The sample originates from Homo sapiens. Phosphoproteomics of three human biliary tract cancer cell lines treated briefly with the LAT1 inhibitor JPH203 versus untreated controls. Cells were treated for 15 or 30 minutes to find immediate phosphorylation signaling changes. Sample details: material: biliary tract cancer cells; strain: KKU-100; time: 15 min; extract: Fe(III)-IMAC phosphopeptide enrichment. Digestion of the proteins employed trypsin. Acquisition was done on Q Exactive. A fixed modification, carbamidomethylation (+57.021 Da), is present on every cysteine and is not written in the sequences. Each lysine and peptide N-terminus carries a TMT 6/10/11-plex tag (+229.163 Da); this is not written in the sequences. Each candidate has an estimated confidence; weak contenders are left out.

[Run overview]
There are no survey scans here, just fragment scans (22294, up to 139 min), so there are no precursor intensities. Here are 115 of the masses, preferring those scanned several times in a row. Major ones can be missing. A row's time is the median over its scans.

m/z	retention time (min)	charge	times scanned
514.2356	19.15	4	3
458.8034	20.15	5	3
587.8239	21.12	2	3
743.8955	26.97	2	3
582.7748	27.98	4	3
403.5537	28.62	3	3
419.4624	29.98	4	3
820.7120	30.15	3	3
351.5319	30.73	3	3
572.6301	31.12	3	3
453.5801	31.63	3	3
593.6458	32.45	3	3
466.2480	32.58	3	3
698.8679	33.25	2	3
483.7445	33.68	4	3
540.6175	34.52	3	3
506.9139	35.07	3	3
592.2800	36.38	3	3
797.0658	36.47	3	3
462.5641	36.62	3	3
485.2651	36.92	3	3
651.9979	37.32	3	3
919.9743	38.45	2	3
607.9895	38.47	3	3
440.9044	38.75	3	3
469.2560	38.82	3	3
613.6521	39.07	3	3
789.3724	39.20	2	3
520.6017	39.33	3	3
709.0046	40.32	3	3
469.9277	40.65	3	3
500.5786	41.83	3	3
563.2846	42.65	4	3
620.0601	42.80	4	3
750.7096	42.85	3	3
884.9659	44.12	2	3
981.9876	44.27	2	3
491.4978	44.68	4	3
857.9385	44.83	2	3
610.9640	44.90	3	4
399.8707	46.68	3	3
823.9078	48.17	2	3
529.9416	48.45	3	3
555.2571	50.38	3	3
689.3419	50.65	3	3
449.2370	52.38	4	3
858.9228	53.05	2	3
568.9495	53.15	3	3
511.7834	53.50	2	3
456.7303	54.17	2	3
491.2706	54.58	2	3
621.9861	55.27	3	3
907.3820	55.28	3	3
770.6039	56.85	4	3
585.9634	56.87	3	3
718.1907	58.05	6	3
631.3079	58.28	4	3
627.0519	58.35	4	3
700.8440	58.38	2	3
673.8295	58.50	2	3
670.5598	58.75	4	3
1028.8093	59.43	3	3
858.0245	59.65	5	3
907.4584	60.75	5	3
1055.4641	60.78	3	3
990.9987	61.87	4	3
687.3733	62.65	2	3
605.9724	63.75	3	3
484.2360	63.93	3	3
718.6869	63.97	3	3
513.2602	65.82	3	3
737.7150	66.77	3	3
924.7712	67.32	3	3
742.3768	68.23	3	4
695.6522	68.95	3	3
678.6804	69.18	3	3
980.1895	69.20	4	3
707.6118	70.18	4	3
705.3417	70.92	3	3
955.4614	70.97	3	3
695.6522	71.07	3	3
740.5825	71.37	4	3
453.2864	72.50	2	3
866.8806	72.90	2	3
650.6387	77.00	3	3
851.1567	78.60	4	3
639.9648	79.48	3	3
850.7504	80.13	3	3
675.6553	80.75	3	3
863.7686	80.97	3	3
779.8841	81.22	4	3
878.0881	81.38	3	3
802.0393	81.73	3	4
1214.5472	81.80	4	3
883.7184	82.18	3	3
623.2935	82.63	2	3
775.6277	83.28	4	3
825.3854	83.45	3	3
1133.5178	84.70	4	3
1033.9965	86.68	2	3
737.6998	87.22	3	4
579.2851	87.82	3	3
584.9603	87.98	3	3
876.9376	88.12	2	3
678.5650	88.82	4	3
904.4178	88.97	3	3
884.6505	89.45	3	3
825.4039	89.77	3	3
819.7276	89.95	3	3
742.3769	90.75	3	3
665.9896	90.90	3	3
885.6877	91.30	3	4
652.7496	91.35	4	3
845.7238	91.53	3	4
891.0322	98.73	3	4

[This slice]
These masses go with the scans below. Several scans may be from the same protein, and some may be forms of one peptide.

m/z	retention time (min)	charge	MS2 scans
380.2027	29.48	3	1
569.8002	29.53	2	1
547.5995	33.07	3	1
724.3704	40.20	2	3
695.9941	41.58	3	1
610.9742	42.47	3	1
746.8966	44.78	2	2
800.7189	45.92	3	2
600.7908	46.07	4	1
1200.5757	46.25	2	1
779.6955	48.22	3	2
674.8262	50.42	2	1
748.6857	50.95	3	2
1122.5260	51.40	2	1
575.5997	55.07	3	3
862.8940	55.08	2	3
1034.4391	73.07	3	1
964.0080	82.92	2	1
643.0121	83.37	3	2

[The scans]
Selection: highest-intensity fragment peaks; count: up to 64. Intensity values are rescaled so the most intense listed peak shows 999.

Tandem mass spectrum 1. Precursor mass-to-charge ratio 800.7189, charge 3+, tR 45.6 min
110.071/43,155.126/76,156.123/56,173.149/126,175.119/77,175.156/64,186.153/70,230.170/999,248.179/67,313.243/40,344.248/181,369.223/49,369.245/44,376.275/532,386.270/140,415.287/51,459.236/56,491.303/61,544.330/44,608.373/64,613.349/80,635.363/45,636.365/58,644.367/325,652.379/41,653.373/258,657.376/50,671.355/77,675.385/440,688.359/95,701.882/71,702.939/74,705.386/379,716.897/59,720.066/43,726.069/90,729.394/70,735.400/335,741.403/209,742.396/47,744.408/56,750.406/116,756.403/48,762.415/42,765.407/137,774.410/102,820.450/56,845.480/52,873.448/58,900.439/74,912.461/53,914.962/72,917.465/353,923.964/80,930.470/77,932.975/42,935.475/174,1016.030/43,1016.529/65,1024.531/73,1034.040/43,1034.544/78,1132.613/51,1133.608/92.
Peptide matches:
  RSYS(ph)PDGKES(ph)PSDK, 95%
Protein: Matrin-3 (MATR3, P43243)
Annotation: cleaved tag (230.170), y1+ (376.275), y4+ (675.385), b4-H3PO4+ (705.386), b6-H3PO4+ (917.465), y8-H3PO4++ (644.367), b1+ (386.270), y10-H3PO4++ (750.406), y9-H3PO4++ (701.882), a3+ (608.373), y2+ (491.303), b3+ (636.365), y6-H3PO4+ (873.448), y5-H3PO4+ (744.408), b6-H3PO4++ (459.236), y4-H2O+ (657.376), internal PDGKE (756.403), internal GKE (544.330)

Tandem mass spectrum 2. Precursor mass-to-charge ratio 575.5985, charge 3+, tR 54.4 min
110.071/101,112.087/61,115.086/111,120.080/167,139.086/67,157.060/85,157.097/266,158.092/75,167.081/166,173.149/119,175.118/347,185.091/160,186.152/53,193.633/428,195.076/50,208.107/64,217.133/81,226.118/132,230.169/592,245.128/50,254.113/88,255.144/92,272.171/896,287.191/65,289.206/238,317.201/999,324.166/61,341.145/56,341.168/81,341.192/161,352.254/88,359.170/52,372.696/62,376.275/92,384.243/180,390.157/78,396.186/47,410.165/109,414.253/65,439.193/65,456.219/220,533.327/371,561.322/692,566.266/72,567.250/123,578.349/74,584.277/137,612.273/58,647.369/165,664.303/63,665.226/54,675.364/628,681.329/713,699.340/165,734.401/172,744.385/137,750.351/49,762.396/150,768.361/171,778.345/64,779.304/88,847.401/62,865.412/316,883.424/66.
Peptide matches:
  SPFNSPSPQDS(ph)PR, 99%
Protein: Nuclear factor 1 C-type (NFIC, P08651)
Annotation: b1+ (317.201), y2+ (272.171), y6-H3PO4+ (681.329), b3+ (561.322), b4+ (675.364), cleaved tag (230.169), a3+ (533.327), y1+ (175.118), y8-H3PO4+ (865.412), internal SP-CO (157.097), a1+ (289.206), y4-H3PO4+ (456.219), a5+ (734.401), y7-H3PO4+ (768.361), imm F (120.080), internal SP-H2O (167.081), a4+ (647.369), y3-H3PO4+ (341.192), internal SP (185.091), b5+ (762.396), b5-H2O+ (744.385), y5-H3PO4+ (584.277), internal PQ (226.118), y2-NH3+ (255.144), y6+ (779.304), y6-H3PO4++ (341.168), internal PF-CO (217.133), y6++ (390.157), y1-NH3+ (158.092), b2+ (414.253), imm R-NH3 (112.087), internal PQD (341.145), y5-NH3+ (665.226), internal PFN (359.170), internal PF (245.128)

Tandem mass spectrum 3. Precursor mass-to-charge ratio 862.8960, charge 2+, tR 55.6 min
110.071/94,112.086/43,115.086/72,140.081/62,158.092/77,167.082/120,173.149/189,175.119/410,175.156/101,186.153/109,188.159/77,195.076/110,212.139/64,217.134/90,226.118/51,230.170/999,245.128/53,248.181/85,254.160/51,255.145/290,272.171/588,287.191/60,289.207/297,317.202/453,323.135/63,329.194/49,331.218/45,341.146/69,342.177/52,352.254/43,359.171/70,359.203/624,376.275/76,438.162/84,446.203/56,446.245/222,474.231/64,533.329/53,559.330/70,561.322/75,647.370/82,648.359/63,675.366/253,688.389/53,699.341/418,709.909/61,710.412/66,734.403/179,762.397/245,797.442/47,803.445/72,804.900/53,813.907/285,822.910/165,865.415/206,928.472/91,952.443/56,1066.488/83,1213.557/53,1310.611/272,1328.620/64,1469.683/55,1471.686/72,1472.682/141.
Same neutral mass as scan 2, in a different charge state. A modification may sit on another residue here, which would move the fragments between the two sites. The peaks in common include scan 2's b1+, b3+, b4+, b5+, y1+ and y2+.
Peptide matches:
  SPFNSPS(ph)PQDSPR, 99%
Protein: Nuclear factor 1 C-type (NFIC, P08651)
Annotation: cleaved tag (230.170), y3+ (359.203), y2+ (272.171), b1+ (317.202), y6+ (699.341), y1+ (175.119), a1+ (289.207), y2-NH3+ (255.145), precursor-H3PO4++ (813.907), y12-H3PO4+ (1310.611), b4+ (675.366), b5+ (762.397), y8-H3PO4+ (865.415), a5+ (734.403), b7-H3PO4+ (928.472), internal PF-CO (217.134), y10-H3PO4+ (1066.488), a4+ (647.370), y1-NH3+ (158.092), b3+ (561.322), internal PFN (359.171), internal PQD (341.146), y4+ (474.231), y9-H3PO4+ (952.443), internal PFNS (446.203), internal PF (245.128), a3+ (533.329), y11-H3PO4+ (1213.557), y3-NH3+ (342.177), internal PQ (226.118), y2-H2O+ (254.160), imm R-NH3 (112.086)

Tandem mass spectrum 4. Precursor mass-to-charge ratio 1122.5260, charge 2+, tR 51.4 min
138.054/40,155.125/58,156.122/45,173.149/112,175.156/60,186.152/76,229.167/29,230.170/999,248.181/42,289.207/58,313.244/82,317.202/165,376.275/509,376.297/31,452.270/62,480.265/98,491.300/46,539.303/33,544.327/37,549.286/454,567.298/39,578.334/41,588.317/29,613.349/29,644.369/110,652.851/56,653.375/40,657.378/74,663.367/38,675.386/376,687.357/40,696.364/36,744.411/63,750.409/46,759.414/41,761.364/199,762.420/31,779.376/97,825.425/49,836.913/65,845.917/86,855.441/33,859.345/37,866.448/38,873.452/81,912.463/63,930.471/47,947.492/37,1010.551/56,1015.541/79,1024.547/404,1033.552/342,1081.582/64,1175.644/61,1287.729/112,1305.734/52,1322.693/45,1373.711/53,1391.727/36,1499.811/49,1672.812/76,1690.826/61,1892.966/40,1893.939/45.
Against scan 1, the neutral mass is about 156.10 Da lighter. The peaks in common include that scan's y1+, y2+ and y4+. Shifted by that mass: that scan's b3+ to 480.265 (b2+ here).
Peptide matches:
  SYS(ph)PDGKES(ph)PSDK, 99%
Protein: Matrin-3 (MATR3, P43243)
Annotation: cleaved tag (230.170), y1+ (376.275), b3-H3PO4+ (549.286), y4+ (675.386), b5-H3PO4+ (761.364), b1+ (317.202), y8-H3PO4+ (1287.729), y8-H3PO4++ (644.369), b2+ (480.265), y6-H3PO4+ (873.452), y4-H2O+ (657.378), y5-H3PO4+ (744.411), a2+ (452.270), b7-H3PO4+ (1175.644), a1+ (289.207), b8-H3PO4++ (652.851), y10-H3PO4+ (1499.811), y10-H3PO4++ (750.409), y2+ (491.300), y3+ (578.334), internal GKE (544.327), b5+ (859.345)

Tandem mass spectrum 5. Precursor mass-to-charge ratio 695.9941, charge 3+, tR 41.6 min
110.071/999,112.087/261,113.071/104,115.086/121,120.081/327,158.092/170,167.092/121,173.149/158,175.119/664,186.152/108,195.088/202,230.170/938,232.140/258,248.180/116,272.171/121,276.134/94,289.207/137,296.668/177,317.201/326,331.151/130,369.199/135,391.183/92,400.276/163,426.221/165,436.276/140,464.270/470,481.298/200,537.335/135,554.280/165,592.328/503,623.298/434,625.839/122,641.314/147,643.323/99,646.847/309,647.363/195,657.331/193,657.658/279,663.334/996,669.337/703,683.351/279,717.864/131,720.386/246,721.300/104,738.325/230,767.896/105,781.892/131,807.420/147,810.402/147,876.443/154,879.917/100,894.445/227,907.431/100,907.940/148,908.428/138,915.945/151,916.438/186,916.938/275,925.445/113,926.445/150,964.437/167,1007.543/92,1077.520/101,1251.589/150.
Peptide matches:
  SFQQSSLSRDS(ph)QGHGR, 98%
Protein: Matrin-3 (MATR3, P43243)
Annotation: imm H (110.071), precursor-H3PO4+++ (663.334), cleaved tag (230.170), y1+ (175.119), b3+ (592.328), b2+ (464.270), y6-H3PO4+ (623.298), imm F (120.081), b1+ (317.201), b10++ (683.351), imm R-NH3 (112.087), y2+ (232.140), b4+ (720.386), y7-H3PO4+ (738.325), b6+ (894.445), internal GH (195.088), y1-NH3+ (158.092), y5+ (554.280), y4+ (426.221), b6-H2O+ (876.443), b5+ (807.420), b13-H3PO4++ (810.402), a2+ (436.276), a1+ (289.207), y3+ (369.199), b11-H3PO4++ (717.864), b12-H3PO4++ (781.892), b9++ (625.839), internal GH-CO (167.092), internal FQ (276.134), b7+ (1007.543)

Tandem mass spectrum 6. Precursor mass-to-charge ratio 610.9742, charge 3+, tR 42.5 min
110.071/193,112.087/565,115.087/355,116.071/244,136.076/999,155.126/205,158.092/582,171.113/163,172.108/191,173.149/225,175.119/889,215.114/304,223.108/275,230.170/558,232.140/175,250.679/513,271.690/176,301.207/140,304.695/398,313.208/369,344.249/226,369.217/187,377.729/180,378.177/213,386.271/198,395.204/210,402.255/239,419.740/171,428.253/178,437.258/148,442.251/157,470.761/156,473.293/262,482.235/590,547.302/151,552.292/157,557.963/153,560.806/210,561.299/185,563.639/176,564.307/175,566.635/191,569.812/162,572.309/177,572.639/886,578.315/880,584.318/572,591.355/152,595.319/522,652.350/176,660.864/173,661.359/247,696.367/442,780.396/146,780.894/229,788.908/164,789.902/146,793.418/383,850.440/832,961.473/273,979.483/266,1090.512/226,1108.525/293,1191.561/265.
Peptide matches:
  RRT(ph)EEGPTLSYGR, 99%
Protein: Matrin-3 (MATR3, P43243)
Annotation: imm Y (136.076), y1+ (175.119), precursor-H3PO4+++ (578.315), y8+ (850.440), y4+ (482.235), y1-NH3+ (158.092), imm R-NH3 (112.087), cleaved tag (230.170), y5+ (595.319), y6+ (696.367), y7+ (793.418), b3-H3PO4++ (313.208), y2-NH3+ (215.114), y10+ (1108.525), y9-H2O+ (961.473), y9+ (979.483), y11-H3PO4+ (1191.561), y10-H2O+ (1090.512), y3-NH3+ (378.177), y3+ (395.204), b1+ (386.271), b4-H3PO4++ (377.729), b2++ (271.690), y2+ (232.140), b8-H3PO4++ (569.812), b5-H3PO4++ (442.251), b6-H3PO4++ (470.761)

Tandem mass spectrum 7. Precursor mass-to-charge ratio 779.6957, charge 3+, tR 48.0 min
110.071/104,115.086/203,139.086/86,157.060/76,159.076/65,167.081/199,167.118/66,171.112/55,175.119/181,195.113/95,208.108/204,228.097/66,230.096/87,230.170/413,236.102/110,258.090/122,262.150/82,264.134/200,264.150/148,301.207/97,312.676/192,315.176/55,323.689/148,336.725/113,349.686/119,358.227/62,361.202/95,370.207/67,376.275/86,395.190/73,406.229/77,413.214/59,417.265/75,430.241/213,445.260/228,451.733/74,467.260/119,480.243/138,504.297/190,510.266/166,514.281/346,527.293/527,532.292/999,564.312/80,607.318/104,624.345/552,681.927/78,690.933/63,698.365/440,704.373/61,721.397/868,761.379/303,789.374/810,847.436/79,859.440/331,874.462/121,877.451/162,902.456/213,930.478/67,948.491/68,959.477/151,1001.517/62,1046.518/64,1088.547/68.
Peptide matches:
  AGSSPCLGSSSAASS(ph)PPPPASR, 80%
  AGSSPCLGSSSAAS(ph)SPPPPASR, 15%
The doubt is over which residue is modified.
Protein: Helicase SRCAP (SRCAP, Q6ZRS2)
Annotation under the best match: b4+ (532.292), y7+ (721.397), b6+ (789.374), y6+ (624.345), y5+ (527.293), cleaved tag (230.170), b4-H2O+ (514.281), a6+ (761.379), b3+ (445.260), y4+ (430.241), b7+ (902.456), y6++ (312.676), a4+ (504.297), y1+ (175.119), y5-NH3+ (510.266), y9-H3PO4+ (877.451), b8+ (959.477), y5++ (264.150), internal PC (258.090), a7+ (874.462), y6-NH3+ (607.318), b1+ (301.207), internal PP (195.113), y7++ (361.202), internal PC-CO (230.096), y2+ (262.150), a3+ (417.265), y10-H3PO4+ (948.491), internal PP-CO (167.118), internal SA (159.076), b9+ (1046.518), b2+ (358.227), y7-NH3+ (704.373), y4-NH3+ (413.214), internal LG (171.112), y3-H2O+ (315.176)

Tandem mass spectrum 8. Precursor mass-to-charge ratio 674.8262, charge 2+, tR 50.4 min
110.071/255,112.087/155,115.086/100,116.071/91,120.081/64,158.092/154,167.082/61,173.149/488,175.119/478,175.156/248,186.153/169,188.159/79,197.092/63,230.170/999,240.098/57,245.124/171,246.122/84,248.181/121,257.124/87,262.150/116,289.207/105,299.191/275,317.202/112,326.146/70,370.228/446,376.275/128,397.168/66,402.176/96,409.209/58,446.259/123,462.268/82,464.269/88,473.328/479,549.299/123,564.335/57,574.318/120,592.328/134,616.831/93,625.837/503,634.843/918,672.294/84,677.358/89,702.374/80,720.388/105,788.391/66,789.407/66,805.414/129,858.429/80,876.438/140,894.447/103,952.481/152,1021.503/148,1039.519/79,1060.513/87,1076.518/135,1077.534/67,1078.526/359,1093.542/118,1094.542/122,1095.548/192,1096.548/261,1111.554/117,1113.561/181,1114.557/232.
Peptide matches:
  S(ph)FQQSSLSR, 99%
Protein: Matrin-3 (MATR3, P43243)
Annotation: cleaved tag (230.170), precursor-H3PO4++ (625.837), y1+ (175.119), y2-NH3+ (245.124), imm R-NH3 (112.087), y1-NH3+ (158.092), y8+ (952.481), b6-H3PO4+ (876.438), y7+ (805.414), y5+ (549.299), b2-H3PO4+ (446.259), b3-H3PO4+ (574.318), y2+ (262.150), y6+ (677.358), b3+ (672.294), y4+ (462.268), b4-H3PO4+ (702.374), y7-NH3+ (788.391), b5-H3PO4+ (789.407), b1+ (397.168), imm F (120.081)

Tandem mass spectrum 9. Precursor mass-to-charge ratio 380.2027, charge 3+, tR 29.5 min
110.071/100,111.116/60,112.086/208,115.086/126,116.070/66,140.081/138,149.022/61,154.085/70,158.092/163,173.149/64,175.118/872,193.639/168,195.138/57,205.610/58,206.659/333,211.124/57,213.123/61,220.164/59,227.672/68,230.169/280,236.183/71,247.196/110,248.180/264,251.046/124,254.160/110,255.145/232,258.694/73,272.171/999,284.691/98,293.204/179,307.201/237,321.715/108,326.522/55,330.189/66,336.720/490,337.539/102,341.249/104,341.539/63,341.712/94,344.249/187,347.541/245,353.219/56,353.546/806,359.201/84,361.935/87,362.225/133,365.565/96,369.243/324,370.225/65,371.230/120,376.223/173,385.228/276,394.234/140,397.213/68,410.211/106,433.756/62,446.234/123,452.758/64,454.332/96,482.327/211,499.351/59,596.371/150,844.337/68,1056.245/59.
Peptide matches:
  RLNS(ph)SPR, 80%
  RLNSS(ph)PR, 20%
The doubt is over which residue is modified.
Protein: Ribosomal protein S6 kinase beta-2 (RPS6KB2, Q9UBS0)
Annotation under the best match: y2+ (272.171), y1+ (175.118), cleaved tag (230.169), b5-H3PO4++ (385.228), precursor-H3PO4+++ (347.541), b3++ (307.201), y2-NH3+ (255.145), b2-NH3+ (482.327), imm R-NH3 (112.086), b1++ (193.639), y1-NH3+ (158.092), b3-NH3+ (596.371), y2-H2O+ (254.160), b4-H3PO4++ (341.712), y3+ (359.201), b6-H3PO4++ (433.756), b2+ (499.351)

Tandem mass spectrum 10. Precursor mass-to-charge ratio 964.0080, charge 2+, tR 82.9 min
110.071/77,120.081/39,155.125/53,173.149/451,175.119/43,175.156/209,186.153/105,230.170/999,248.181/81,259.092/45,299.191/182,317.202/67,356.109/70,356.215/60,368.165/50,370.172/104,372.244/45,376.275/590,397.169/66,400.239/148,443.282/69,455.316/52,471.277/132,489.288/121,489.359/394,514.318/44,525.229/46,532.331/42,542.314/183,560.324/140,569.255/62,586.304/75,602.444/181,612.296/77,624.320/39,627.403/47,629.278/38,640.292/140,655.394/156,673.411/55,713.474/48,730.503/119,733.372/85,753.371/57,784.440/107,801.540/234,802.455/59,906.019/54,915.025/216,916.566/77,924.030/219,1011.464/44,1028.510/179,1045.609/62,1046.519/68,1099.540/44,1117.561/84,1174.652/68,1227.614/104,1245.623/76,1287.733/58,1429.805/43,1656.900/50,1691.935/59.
Peptide matches:
  S(ph)TAALEEDAQILK, 65%
  ST(ph)AALEEDAQILK, 20%
The doubt is over which residue is modified.
Protein: Isoform 1 of Rho guanine nucleotide exchange factor 7 (ARHGEF7, Q14155-1) (or a close relative)
Annotation under the best match: cleaved tag (230.170), y1+ (376.275), y2+ (489.359), y5+ (801.540), precursor-H3PO4++ (915.025), b4-H3PO4+ (542.314), y3+ (602.444), b8-H3PO4+ (1028.510), b5-H3PO4+ (655.394), b2-H3PO4+ (400.239), b4+ (640.292), b3-H3PO4+ (471.277), y4+ (730.503), b6-H3PO4+ (784.440), b10-H3PO4+ (1227.614), a4+ (612.296), y6+ (916.566), y8+ (1174.652), b1+ (397.169), b3+ (569.255), y7+ (1045.609), y9+ (1287.733), b5+ (753.371), y4-NH3+ (713.474), internal EE (259.092), b7+ (1011.464), b9-H3PO4+ (1099.540), y11+ (1429.805)

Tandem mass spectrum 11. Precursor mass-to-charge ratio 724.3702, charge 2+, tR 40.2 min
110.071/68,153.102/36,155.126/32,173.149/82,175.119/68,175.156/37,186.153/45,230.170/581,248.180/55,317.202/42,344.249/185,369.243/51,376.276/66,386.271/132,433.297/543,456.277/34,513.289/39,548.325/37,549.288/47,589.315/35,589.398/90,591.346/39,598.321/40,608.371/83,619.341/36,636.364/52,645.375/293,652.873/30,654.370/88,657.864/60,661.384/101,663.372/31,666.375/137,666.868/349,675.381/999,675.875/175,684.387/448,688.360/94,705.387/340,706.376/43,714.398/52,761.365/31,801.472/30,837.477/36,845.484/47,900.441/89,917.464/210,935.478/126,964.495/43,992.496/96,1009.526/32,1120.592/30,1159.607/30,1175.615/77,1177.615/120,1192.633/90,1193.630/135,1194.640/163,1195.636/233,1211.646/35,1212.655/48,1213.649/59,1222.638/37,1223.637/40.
Against scan 1, this peptide measures about 952.41 Da lighter. Recurring here: that scan's b1+, b3+ and y1+.
Peptide matches:
  RSYS(ph)PDGK, 99%
Protein: Matrin-3 (MATR3, P43243)
Annotation: precursor-H3PO4++ (675.381), cleaved tag (230.170), y2+ (433.297), b4-H3PO4+ (705.387), y4+ (645.375), b6-H3PO4+ (917.464), b1+ (386.271), a3+ (608.371), y1+ (376.276), y5-H3PO4+ (714.398), b3+ (636.364), y7-H3PO4+ (964.495), y3+ (548.325), b3-NH3+ (619.341), b2-NH3+ (456.277)

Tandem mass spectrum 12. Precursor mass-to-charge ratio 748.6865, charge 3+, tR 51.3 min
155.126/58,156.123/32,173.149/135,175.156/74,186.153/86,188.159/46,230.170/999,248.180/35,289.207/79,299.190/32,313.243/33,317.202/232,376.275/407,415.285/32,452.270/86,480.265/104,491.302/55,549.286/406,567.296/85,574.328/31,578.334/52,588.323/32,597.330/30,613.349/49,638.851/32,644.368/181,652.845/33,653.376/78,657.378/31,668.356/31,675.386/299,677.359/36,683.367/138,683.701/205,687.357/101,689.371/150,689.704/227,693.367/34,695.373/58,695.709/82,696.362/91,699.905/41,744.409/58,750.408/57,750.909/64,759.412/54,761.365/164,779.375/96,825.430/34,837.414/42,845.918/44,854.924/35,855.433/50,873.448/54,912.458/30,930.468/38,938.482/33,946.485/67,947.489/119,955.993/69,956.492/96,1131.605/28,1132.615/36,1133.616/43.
Same neutral mass as scan 4, at another charge and at about the same time. Recurring here: scan 4's b1+, b2+, y1+, y2+, y3+ and y4+.
Peptide matches:
  SYS(ph)PDGKES(ph)PSDK, 99%
Protein: Matrin-3 (MATR3, P43243)
Annotation: cleaved tag (230.170), y1+ (376.275), b3-H3PO4+ (549.286), y4+ (675.386), b1+ (317.202), y8-H3PO4++ (644.368), b5-H3PO4+ (761.365), b2+ (480.265), a2+ (452.270), a1+ (289.207), y10-H3PO4++ isotope (750.909), y5-H3PO4+ (744.409), y10-H3PO4++ (750.408), y2+ (491.302), y6-H3PO4+ (873.448), y3+ (578.334), b8-H3PO4++ (652.845), b7-H3PO4++ (588.323), y4-H2O+ (657.378)

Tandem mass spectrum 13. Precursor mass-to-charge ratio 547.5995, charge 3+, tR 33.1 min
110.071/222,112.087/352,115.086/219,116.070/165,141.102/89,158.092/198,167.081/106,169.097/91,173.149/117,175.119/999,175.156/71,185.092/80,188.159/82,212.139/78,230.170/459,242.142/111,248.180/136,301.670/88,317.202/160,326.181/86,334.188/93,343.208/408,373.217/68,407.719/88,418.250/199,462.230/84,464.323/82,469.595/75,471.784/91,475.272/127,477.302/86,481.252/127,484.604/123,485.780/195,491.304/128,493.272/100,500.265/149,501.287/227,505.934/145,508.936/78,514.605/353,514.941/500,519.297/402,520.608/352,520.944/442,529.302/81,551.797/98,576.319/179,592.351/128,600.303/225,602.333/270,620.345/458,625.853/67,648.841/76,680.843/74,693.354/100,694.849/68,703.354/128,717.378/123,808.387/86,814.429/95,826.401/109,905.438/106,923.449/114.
Peptide matches:
  STTTPPRCS(ph)PAR picked at isotope +1, 95%
Protein: Helicase SRCAP (SRCAP, Q6ZRS2)
Annotation: y1+ (175.119), precursor-H3PO4+++ isotope (514.941), cleaved tag (230.170), b4+ (620.345), y3+ (343.208), b3+ (519.297), precursor-H3PO4+++ (514.605), imm R-NH3 (112.087), b4-H2O+ (602.333), b3-H2O+ (501.287), b9-H3PO4++ (600.303), b2+ (418.250), y1-NH3+ (158.092), b7++ (485.780), b1+ (317.202), a3+ (491.304), a4+ (592.351), y3-NH3+ (326.181)

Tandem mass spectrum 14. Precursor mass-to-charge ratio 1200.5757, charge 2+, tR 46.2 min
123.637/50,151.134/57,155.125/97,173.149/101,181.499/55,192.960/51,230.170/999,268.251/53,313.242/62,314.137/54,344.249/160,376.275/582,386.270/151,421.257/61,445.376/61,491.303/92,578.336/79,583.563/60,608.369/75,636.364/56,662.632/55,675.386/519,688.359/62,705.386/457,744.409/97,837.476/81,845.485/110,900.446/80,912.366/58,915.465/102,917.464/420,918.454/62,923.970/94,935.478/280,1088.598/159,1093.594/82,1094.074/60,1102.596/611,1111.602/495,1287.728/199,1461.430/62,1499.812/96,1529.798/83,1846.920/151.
Same neutral mass as scan 1, at another charge. Shared peaks include scan 1's b1+, b3+, y1+, y2+ and y4+.
Peptide matches:
  RSYS(ph)PDGKES(ph)PSDK, 98%
Protein: Matrin-3 (MATR3, P43243)
Annotation: cleaved tag (230.170), y1+ (376.275), y4+ (675.386), b4-H3PO4+ (705.386), b6-H3PO4+ (917.464), y8-H3PO4+ (1287.728), b1+ (386.270), y5-H3PO4+ (744.409), y10-H3PO4+ (1499.812), y2+ (491.303), y3+ (578.336), a3+ (608.369), b3+ (636.364)

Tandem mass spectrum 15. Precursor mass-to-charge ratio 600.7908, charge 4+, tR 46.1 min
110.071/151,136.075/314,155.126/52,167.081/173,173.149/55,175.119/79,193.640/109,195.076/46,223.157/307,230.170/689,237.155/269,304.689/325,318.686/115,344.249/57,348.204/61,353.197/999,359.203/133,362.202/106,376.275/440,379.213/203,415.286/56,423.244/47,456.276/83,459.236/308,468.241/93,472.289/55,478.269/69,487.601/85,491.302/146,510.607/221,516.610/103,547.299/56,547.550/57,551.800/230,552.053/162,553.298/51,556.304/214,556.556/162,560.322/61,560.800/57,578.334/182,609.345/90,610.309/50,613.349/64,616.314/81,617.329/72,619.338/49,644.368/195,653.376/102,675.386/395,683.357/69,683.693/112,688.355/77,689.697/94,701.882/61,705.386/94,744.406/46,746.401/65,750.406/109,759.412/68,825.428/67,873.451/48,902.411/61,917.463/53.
The same neutral mass as scan 1, in a different charge state and at about the same time. Recurring here: that scan's y1+, y2+ and y4+.
Peptide matches:
  RSYS(ph)PDGKES(ph)PSDK, 99%
Protein: Matrin-3 (MATR3, P43243)
Annotation: b4-H3PO4++ (353.197), cleaved tag (230.170), y1+ (376.275), y4+ (675.386), imm Y (136.075), b6-H3PO4++ (459.236), b2++ (237.155), y8-H3PO4++ (644.368), y3+ (578.334), y2+ (491.302), b3++ (318.686), b1++ (193.640), y10-H3PO4++ (750.406), b4-H3PO4+ (705.386), b2-NH3+ (456.276), y3-H2O+ (560.322), y9-H3PO4++ (701.882), internal GK (415.286), b6-H3PO4+ (917.463), b3-NH3+ (619.338), y6-H3PO4+ (873.451), y5-H3PO4+ (744.406)

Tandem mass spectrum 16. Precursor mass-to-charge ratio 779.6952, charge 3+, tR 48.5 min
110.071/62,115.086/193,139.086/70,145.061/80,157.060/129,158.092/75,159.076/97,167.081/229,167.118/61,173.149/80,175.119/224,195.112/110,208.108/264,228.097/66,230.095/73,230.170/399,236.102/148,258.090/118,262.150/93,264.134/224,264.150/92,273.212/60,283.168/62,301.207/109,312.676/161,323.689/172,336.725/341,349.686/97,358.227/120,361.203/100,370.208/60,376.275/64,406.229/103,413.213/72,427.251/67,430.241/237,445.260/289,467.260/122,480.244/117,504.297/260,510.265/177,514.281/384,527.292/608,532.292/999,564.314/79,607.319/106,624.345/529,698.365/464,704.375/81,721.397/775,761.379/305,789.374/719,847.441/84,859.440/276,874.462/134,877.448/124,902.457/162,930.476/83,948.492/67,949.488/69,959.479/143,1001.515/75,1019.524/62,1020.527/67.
Peptide matches:
  AGSSPCLGSSSAASS(ph)PPPPASR, 80%
  AGSSPCLGSSSAAS(ph)SPPPPASR, 15%
The doubt is over which residue is modified.
Protein: Helicase SRCAP (SRCAP, Q6ZRS2)
Annotation under the best match: b4+ (532.292), y7+ (721.397), b6+ (789.374), y5+ (527.292), y6+ (624.345), cleaved tag (230.170), b4-H2O+ (514.281), a6+ (761.379), b3+ (445.260), a4+ (504.297), y4+ (430.241), y1+ (175.119), y5-NH3+ (510.265), b7+ (902.457), y6++ (312.676), b8+ (959.479), a7+ (874.462), y9-H3PO4+ (877.448), b2+ (358.227), internal PC (258.090), internal PP (195.112), b1+ (301.207), y6-NH3+ (607.319), y7++ (361.203), internal SA (159.076), y2+ (262.150), y5++ (264.150), y7-NH3+ (704.375), internal GS (145.061), y1-NH3+ (158.092), internal PC-CO (230.095), y4-NH3+ (413.213), y10-H3PO4+ isotope (949.488), y10-H3PO4+ (948.492), b3-H2O+ (427.251), y11-H3PO4+ isotope (1020.527), y11-H3PO4+ (1019.524), internal PP-CO (167.118), a1+ (273.212)

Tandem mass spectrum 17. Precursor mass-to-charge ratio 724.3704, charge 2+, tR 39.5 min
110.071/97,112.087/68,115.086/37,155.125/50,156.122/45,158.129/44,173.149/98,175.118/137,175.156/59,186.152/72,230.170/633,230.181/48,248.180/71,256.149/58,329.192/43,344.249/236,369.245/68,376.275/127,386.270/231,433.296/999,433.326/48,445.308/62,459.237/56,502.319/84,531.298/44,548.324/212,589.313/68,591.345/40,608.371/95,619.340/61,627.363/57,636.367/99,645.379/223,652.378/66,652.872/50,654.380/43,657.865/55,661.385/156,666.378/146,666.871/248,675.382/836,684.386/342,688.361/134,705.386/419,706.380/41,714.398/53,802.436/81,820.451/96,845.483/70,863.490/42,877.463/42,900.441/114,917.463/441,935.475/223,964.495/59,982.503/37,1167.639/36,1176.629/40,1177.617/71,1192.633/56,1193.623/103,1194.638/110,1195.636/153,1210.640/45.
The same precursor as scan 11. Recurring here: that scan's b1+, b3+, y1+, y2+, y3+ and y4+.
Peptide matches:
  RSYS(ph)PDGK, 99%
Protein: Matrin-3 (MATR3, P43243)
Annotation: y2+ (433.296), precursor-H3PO4++ (675.382), cleaved tag (230.170), b6-H3PO4+ (917.463), b4-H3PO4+ (705.386), b1+ (386.270), y4+ (645.379), y3+ (548.324), y1+ (376.275), b3+ (636.367), a3+ (608.371), b5-H3PO4+ (802.436), imm R-NH3 (112.087), a2+ (445.308), b3-NH3+ (619.340), y7-H3PO4+ (964.495), y4-H2O+ (627.363), b6-H3PO4++ (459.237), y5-H3PO4+ (714.398), y3-NH3+ (531.298), y6-H3PO4+ (877.463)

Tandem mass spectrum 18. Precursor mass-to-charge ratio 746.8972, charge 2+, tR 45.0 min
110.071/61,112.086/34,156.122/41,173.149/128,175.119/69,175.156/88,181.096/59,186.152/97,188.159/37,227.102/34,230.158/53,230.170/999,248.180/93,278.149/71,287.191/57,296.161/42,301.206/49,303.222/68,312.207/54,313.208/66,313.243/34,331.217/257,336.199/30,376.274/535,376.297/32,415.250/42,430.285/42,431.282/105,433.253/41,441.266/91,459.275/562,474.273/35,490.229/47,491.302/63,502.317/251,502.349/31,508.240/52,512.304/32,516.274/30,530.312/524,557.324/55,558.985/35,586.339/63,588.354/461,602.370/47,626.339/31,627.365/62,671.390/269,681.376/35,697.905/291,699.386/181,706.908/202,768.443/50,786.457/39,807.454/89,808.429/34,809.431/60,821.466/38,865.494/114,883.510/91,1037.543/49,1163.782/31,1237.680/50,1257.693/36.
Peptide matches:
  TQAPPT(ph)PDK, 99%
Protein: Solute carrier family 12 member 7 (SLC12A7, Q9Y666)
Annotation: cleaved tag (230.170), b2+ (459.275), y1+ (376.274), b3+ (530.312), y3+ (588.354), precursor-H3PO4++ (697.905), y4-H3PO4+ (671.390), b1+ (331.217), a3+ (502.317), y6-H3PO4+ (865.494), a2+ (431.282), b2-H2O+ (441.266), b6-H3PO4+ (807.454), a1+ (303.222), y2+ (491.302), b4+ (627.365), y5-H3PO4+ (768.443), y6-H3PO4++ (433.253), y2-NH3+ (474.273), b3-H2O+ (512.304), y4-H3PO4++ (336.199)

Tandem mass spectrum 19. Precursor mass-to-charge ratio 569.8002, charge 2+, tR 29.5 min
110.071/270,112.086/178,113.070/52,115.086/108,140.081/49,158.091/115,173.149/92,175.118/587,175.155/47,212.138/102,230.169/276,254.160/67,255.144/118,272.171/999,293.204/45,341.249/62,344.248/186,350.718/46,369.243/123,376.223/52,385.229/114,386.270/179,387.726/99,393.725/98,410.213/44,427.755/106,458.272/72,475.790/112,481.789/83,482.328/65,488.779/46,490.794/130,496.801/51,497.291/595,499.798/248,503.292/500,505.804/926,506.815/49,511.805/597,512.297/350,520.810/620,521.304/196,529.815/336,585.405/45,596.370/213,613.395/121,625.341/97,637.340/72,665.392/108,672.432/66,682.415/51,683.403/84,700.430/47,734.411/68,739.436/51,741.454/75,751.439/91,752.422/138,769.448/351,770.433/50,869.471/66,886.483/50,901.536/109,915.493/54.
Peptide matches:
  RLNSS(ph)PR, 99%
Protein: Ribosomal protein S6 kinase beta-2 (RPS6KB2, Q9UBS0)
Annotation: y2+ (272.171), precursor-H3PO4++ (520.810), y1+ (175.118), b5-H3PO4+ (769.448), cleaved tag (230.169), b3-NH3+ (596.370), b1+ (386.270), imm R-NH3 (112.086), b3+ (613.395), y2-NH3+ (255.144), y1-NH3+ (158.091), b5-H3PO4++ (385.229), b4-NH3+ (683.403), y2-H2O+ (254.160), a4+ (672.432), b2-NH3+ (482.328), b4-H2O+ (682.415), b4+ (700.430), b4++ (350.718), a3+ (585.405)

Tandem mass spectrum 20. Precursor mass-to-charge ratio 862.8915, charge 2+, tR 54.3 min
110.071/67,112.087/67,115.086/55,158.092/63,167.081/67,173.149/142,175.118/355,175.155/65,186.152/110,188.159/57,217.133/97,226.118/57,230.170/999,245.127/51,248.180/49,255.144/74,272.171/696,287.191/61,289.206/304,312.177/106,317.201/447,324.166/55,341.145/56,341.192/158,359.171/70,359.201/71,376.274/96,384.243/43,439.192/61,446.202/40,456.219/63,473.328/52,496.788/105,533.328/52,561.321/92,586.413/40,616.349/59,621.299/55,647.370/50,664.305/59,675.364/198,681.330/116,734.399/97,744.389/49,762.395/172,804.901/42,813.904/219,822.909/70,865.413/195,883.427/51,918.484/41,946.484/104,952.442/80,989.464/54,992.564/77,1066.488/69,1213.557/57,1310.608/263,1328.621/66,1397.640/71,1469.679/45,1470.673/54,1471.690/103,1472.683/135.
The same neutral mass as scan 2, at another charge and at about the same time. Recurring here: that scan's b1+, b3+, b4+, b5+, y1+ and y2+.
Peptide matches:
  SPFNSPSPQDS(ph)PR, 90%
Protein: Nuclear factor 1 C-type (NFIC, P08651)
Annotation: cleaved tag (230.170), y2+ (272.171), b1+ (317.201), y1+ (175.118), a1+ (289.206), y12-H3PO4+ (1310.608), precursor-H3PO4++ (813.904), b4+ (675.364), y8-H3PO4+ (865.413), b5+ (762.395), y3-H3PO4+ (341.192), y6-H3PO4+ (681.330), b7+ (946.484), internal PF-CO (217.133), a5+ (734.399), b3+ (561.321), y9-H3PO4+ (952.442), y2-NH3+ (255.144), internal PFN (359.171), y10-H3PO4+ (1066.488), imm R-NH3 (112.087), y4-H3PO4+ (456.219), y1-NH3+ (158.092), internal PQ (226.118), y11-H3PO4+ (1213.557), internal PQD (341.145), a3+ (533.328), internal PF (245.127), a4+ (647.370), b5-H2O+ (744.389), a7+ (918.484), internal PFNS (446.202)

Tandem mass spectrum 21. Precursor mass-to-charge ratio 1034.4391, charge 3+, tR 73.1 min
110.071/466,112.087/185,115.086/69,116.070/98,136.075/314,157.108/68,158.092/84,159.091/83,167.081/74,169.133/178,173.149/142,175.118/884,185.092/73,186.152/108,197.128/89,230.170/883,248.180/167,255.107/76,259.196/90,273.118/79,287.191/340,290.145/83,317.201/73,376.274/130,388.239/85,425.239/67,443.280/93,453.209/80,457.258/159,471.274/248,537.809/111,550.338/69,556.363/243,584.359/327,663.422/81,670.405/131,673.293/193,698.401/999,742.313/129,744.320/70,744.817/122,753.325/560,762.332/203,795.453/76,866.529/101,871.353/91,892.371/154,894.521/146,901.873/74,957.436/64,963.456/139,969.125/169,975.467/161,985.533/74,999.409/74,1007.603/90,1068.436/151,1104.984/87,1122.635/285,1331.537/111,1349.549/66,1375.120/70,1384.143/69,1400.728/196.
Peptide matches:
  GPSLNPVLDYDHGSRS(ph)QES(ph)GYYDR, 35%
  GPSLNPVLDY(ph)DHGSRSQES(ph)GYYDR, 30%
  GPSLNPVLDYDHGS(ph)RSQES(ph)GYYDR, 25%
The doubt is over which residue is modified.
Protein: Matrin-3 (MATR3, P43243)
Annotation under the best match: b5+ (698.401), y1+ (175.118), cleaved tag (230.170), imm H (110.071), b1+ (287.191), b4+ (584.359), imm Y (136.075), b9+ (1122.635), b3+ (471.274), a4+ (556.363), b11+ (1400.728), y5+ (673.293), imm R-NH3 (112.087), internal PV-CO (169.133), b7+ (894.521), a5+ (670.405), y6-H3PO4+ (742.313), a7+ (866.529), a3+ (443.280), y7-H3PO4+ (871.353), b8+ (1007.603), a1+ (259.196), internal PV (197.128), y1-NH3+ (158.092), y2+ (290.145), y3+ (453.209), y2-NH3+ (273.118), b6+ (795.453), y8-H3PO4+ (999.409), internal PS-H2O (167.081), internal PS (185.092), y1-H2O+ (157.108), internal PVLD (425.239)

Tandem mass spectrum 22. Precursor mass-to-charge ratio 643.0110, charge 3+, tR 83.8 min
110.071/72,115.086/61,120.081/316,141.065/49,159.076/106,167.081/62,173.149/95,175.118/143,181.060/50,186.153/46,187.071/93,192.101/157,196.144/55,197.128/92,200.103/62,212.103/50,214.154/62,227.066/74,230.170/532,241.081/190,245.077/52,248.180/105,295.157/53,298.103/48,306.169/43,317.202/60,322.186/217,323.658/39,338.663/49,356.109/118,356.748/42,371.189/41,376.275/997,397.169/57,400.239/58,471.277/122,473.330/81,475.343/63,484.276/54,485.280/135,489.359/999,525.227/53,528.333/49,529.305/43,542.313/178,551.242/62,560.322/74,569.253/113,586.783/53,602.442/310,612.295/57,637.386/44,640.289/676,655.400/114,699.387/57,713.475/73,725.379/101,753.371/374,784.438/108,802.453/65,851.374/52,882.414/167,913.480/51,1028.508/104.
Peptide matches:
  ST(ph)AALEEDAQILK, 75%
  S(ph)TAALEEDAQILK, 25%
The doubt is over which residue is modified.
Protein: Isoform 1 of Rho guanine nucleotide exchange factor 7 (ARHGEF7, Q14155-1) (or a close relative)
Annotation under the best match: y2+ (489.359), y1+ (376.275), b4+ (640.289), cleaved tag (230.170), b5+ (753.371), y3+ (602.442), b4-H3PO4+ (542.313), b6+ (882.414), b3-H3PO4+ (471.277), b5-H3PO4+ (655.400), b3+ (569.253), b6-H3PO4+ (784.438), internal DA-CO (159.076), b8-H3PO4+ (1028.508), a5+ (725.379), internal DA (187.071), internal ED-H2O (227.066), y4-NH3+ (713.475), internal AQ (200.103), b3-H2O+ (551.242), b1+ (317.202), b2-H3PO4+ (400.239), a4+ (612.295), internal ED (245.077), b7-H3PO4+ (913.480)

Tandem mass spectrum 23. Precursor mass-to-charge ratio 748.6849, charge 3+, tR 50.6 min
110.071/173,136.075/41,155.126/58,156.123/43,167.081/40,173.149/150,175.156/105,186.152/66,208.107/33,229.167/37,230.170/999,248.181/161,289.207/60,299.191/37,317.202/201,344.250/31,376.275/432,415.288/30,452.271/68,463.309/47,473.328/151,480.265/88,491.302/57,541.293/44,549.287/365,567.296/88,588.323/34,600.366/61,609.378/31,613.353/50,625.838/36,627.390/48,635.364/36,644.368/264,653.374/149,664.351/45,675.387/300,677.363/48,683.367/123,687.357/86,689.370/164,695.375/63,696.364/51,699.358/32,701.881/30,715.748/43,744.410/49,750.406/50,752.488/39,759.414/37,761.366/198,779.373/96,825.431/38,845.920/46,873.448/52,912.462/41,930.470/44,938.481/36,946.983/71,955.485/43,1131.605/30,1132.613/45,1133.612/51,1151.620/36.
Same neutral mass as scan 4, at another charge. The peaks in common include scan 4's b1+, b2+, y1+, y2+ and y4+.
Peptide matches:
  SYS(ph)PDGKES(ph)PSDK, 98%
Protein: Matrin-3 (MATR3, P43243)
Annotation: cleaved tag (230.170), y1+ (376.275), b3-H3PO4+ (549.287), y4+ (675.387), y8-H3PO4++ (644.368), b1+ (317.202), b5-H3PO4+ (761.366), b2+ (480.265), a2+ (452.271), a1+ (289.207), y2+ (491.302), y6-H3PO4+ (873.448), y10-H3PO4++ (750.406), y5-H3PO4+ (744.410), imm Y (136.075), b7-H3PO4++ (588.323), y9-H3PO4++ (701.881)

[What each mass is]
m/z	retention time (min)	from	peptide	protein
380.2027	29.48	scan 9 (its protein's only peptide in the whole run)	RLNS(ph)SPR (site uncertain)	RPS6KB2 (rests on one peptide)
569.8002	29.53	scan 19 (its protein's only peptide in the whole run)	RLNSS(ph)PR	RPS6KB2 (rests on one peptide)
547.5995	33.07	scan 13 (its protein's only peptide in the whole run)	STTTPPRCS(ph)PAR picked at isotope +1	SRCAP (rests on one peptide)
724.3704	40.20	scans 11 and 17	RSYS(ph)PDGK	MATR3
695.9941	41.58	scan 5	SFQQSSLSRDS(ph)QGHGR	MATR3
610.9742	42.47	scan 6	RRT(ph)EEGPTLSYGR	MATR3
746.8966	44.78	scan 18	TQAPPT(ph)PDK	SLC12A7
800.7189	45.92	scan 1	RSYS(ph)PDGKES(ph)PSDK	MATR3
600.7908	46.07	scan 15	RSYS(ph)PDGKES(ph)PSDK	MATR3
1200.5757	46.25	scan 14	RSYS(ph)PDGKES(ph)PSDK	MATR3
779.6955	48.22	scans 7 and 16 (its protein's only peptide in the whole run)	AGSSPCLGSSSAASS(ph)PPPPASR (site uncertain)	SRCAP (rests on one peptide)
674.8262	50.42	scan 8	S(ph)FQQSSLSR	MATR3
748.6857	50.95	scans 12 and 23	SYS(ph)PDGKES(ph)PSDK	MATR3
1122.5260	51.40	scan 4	SYS(ph)PDGKES(ph)PSDK	MATR3
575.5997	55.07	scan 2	SPFNSPSPQDS(ph)PR	NFIC
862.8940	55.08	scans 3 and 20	SPFNSPS(ph)PQDSPR	NFIC
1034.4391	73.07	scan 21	GPSLNPVLDYDHGSRS(ph)QES(ph)GYYDR (site uncertain)	MATR3
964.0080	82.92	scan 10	S(ph)TAALEEDAQILK (site uncertain)	ARHGEF7 (or a close relative)
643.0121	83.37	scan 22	ST(ph)AALEEDAQILK (site uncertain)	ARHGEF7 (or a close relative)

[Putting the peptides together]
- Scans 1, 4, 5, 6, 8, 11, 12, 14, 15, 17, 21 and 23: 7 peptides of Matrin-3 (MATR3, P43243). These scans cover residues 4-19, 148-160, 193-216 and 595-608 of its 847 residues.
- Scans 7, 13 and 16: 2 peptides of Helicase SRCAP (SRCAP, Q6ZRS2). These scans cover residues 260-281 and 2422-2433 of its 3230 residues.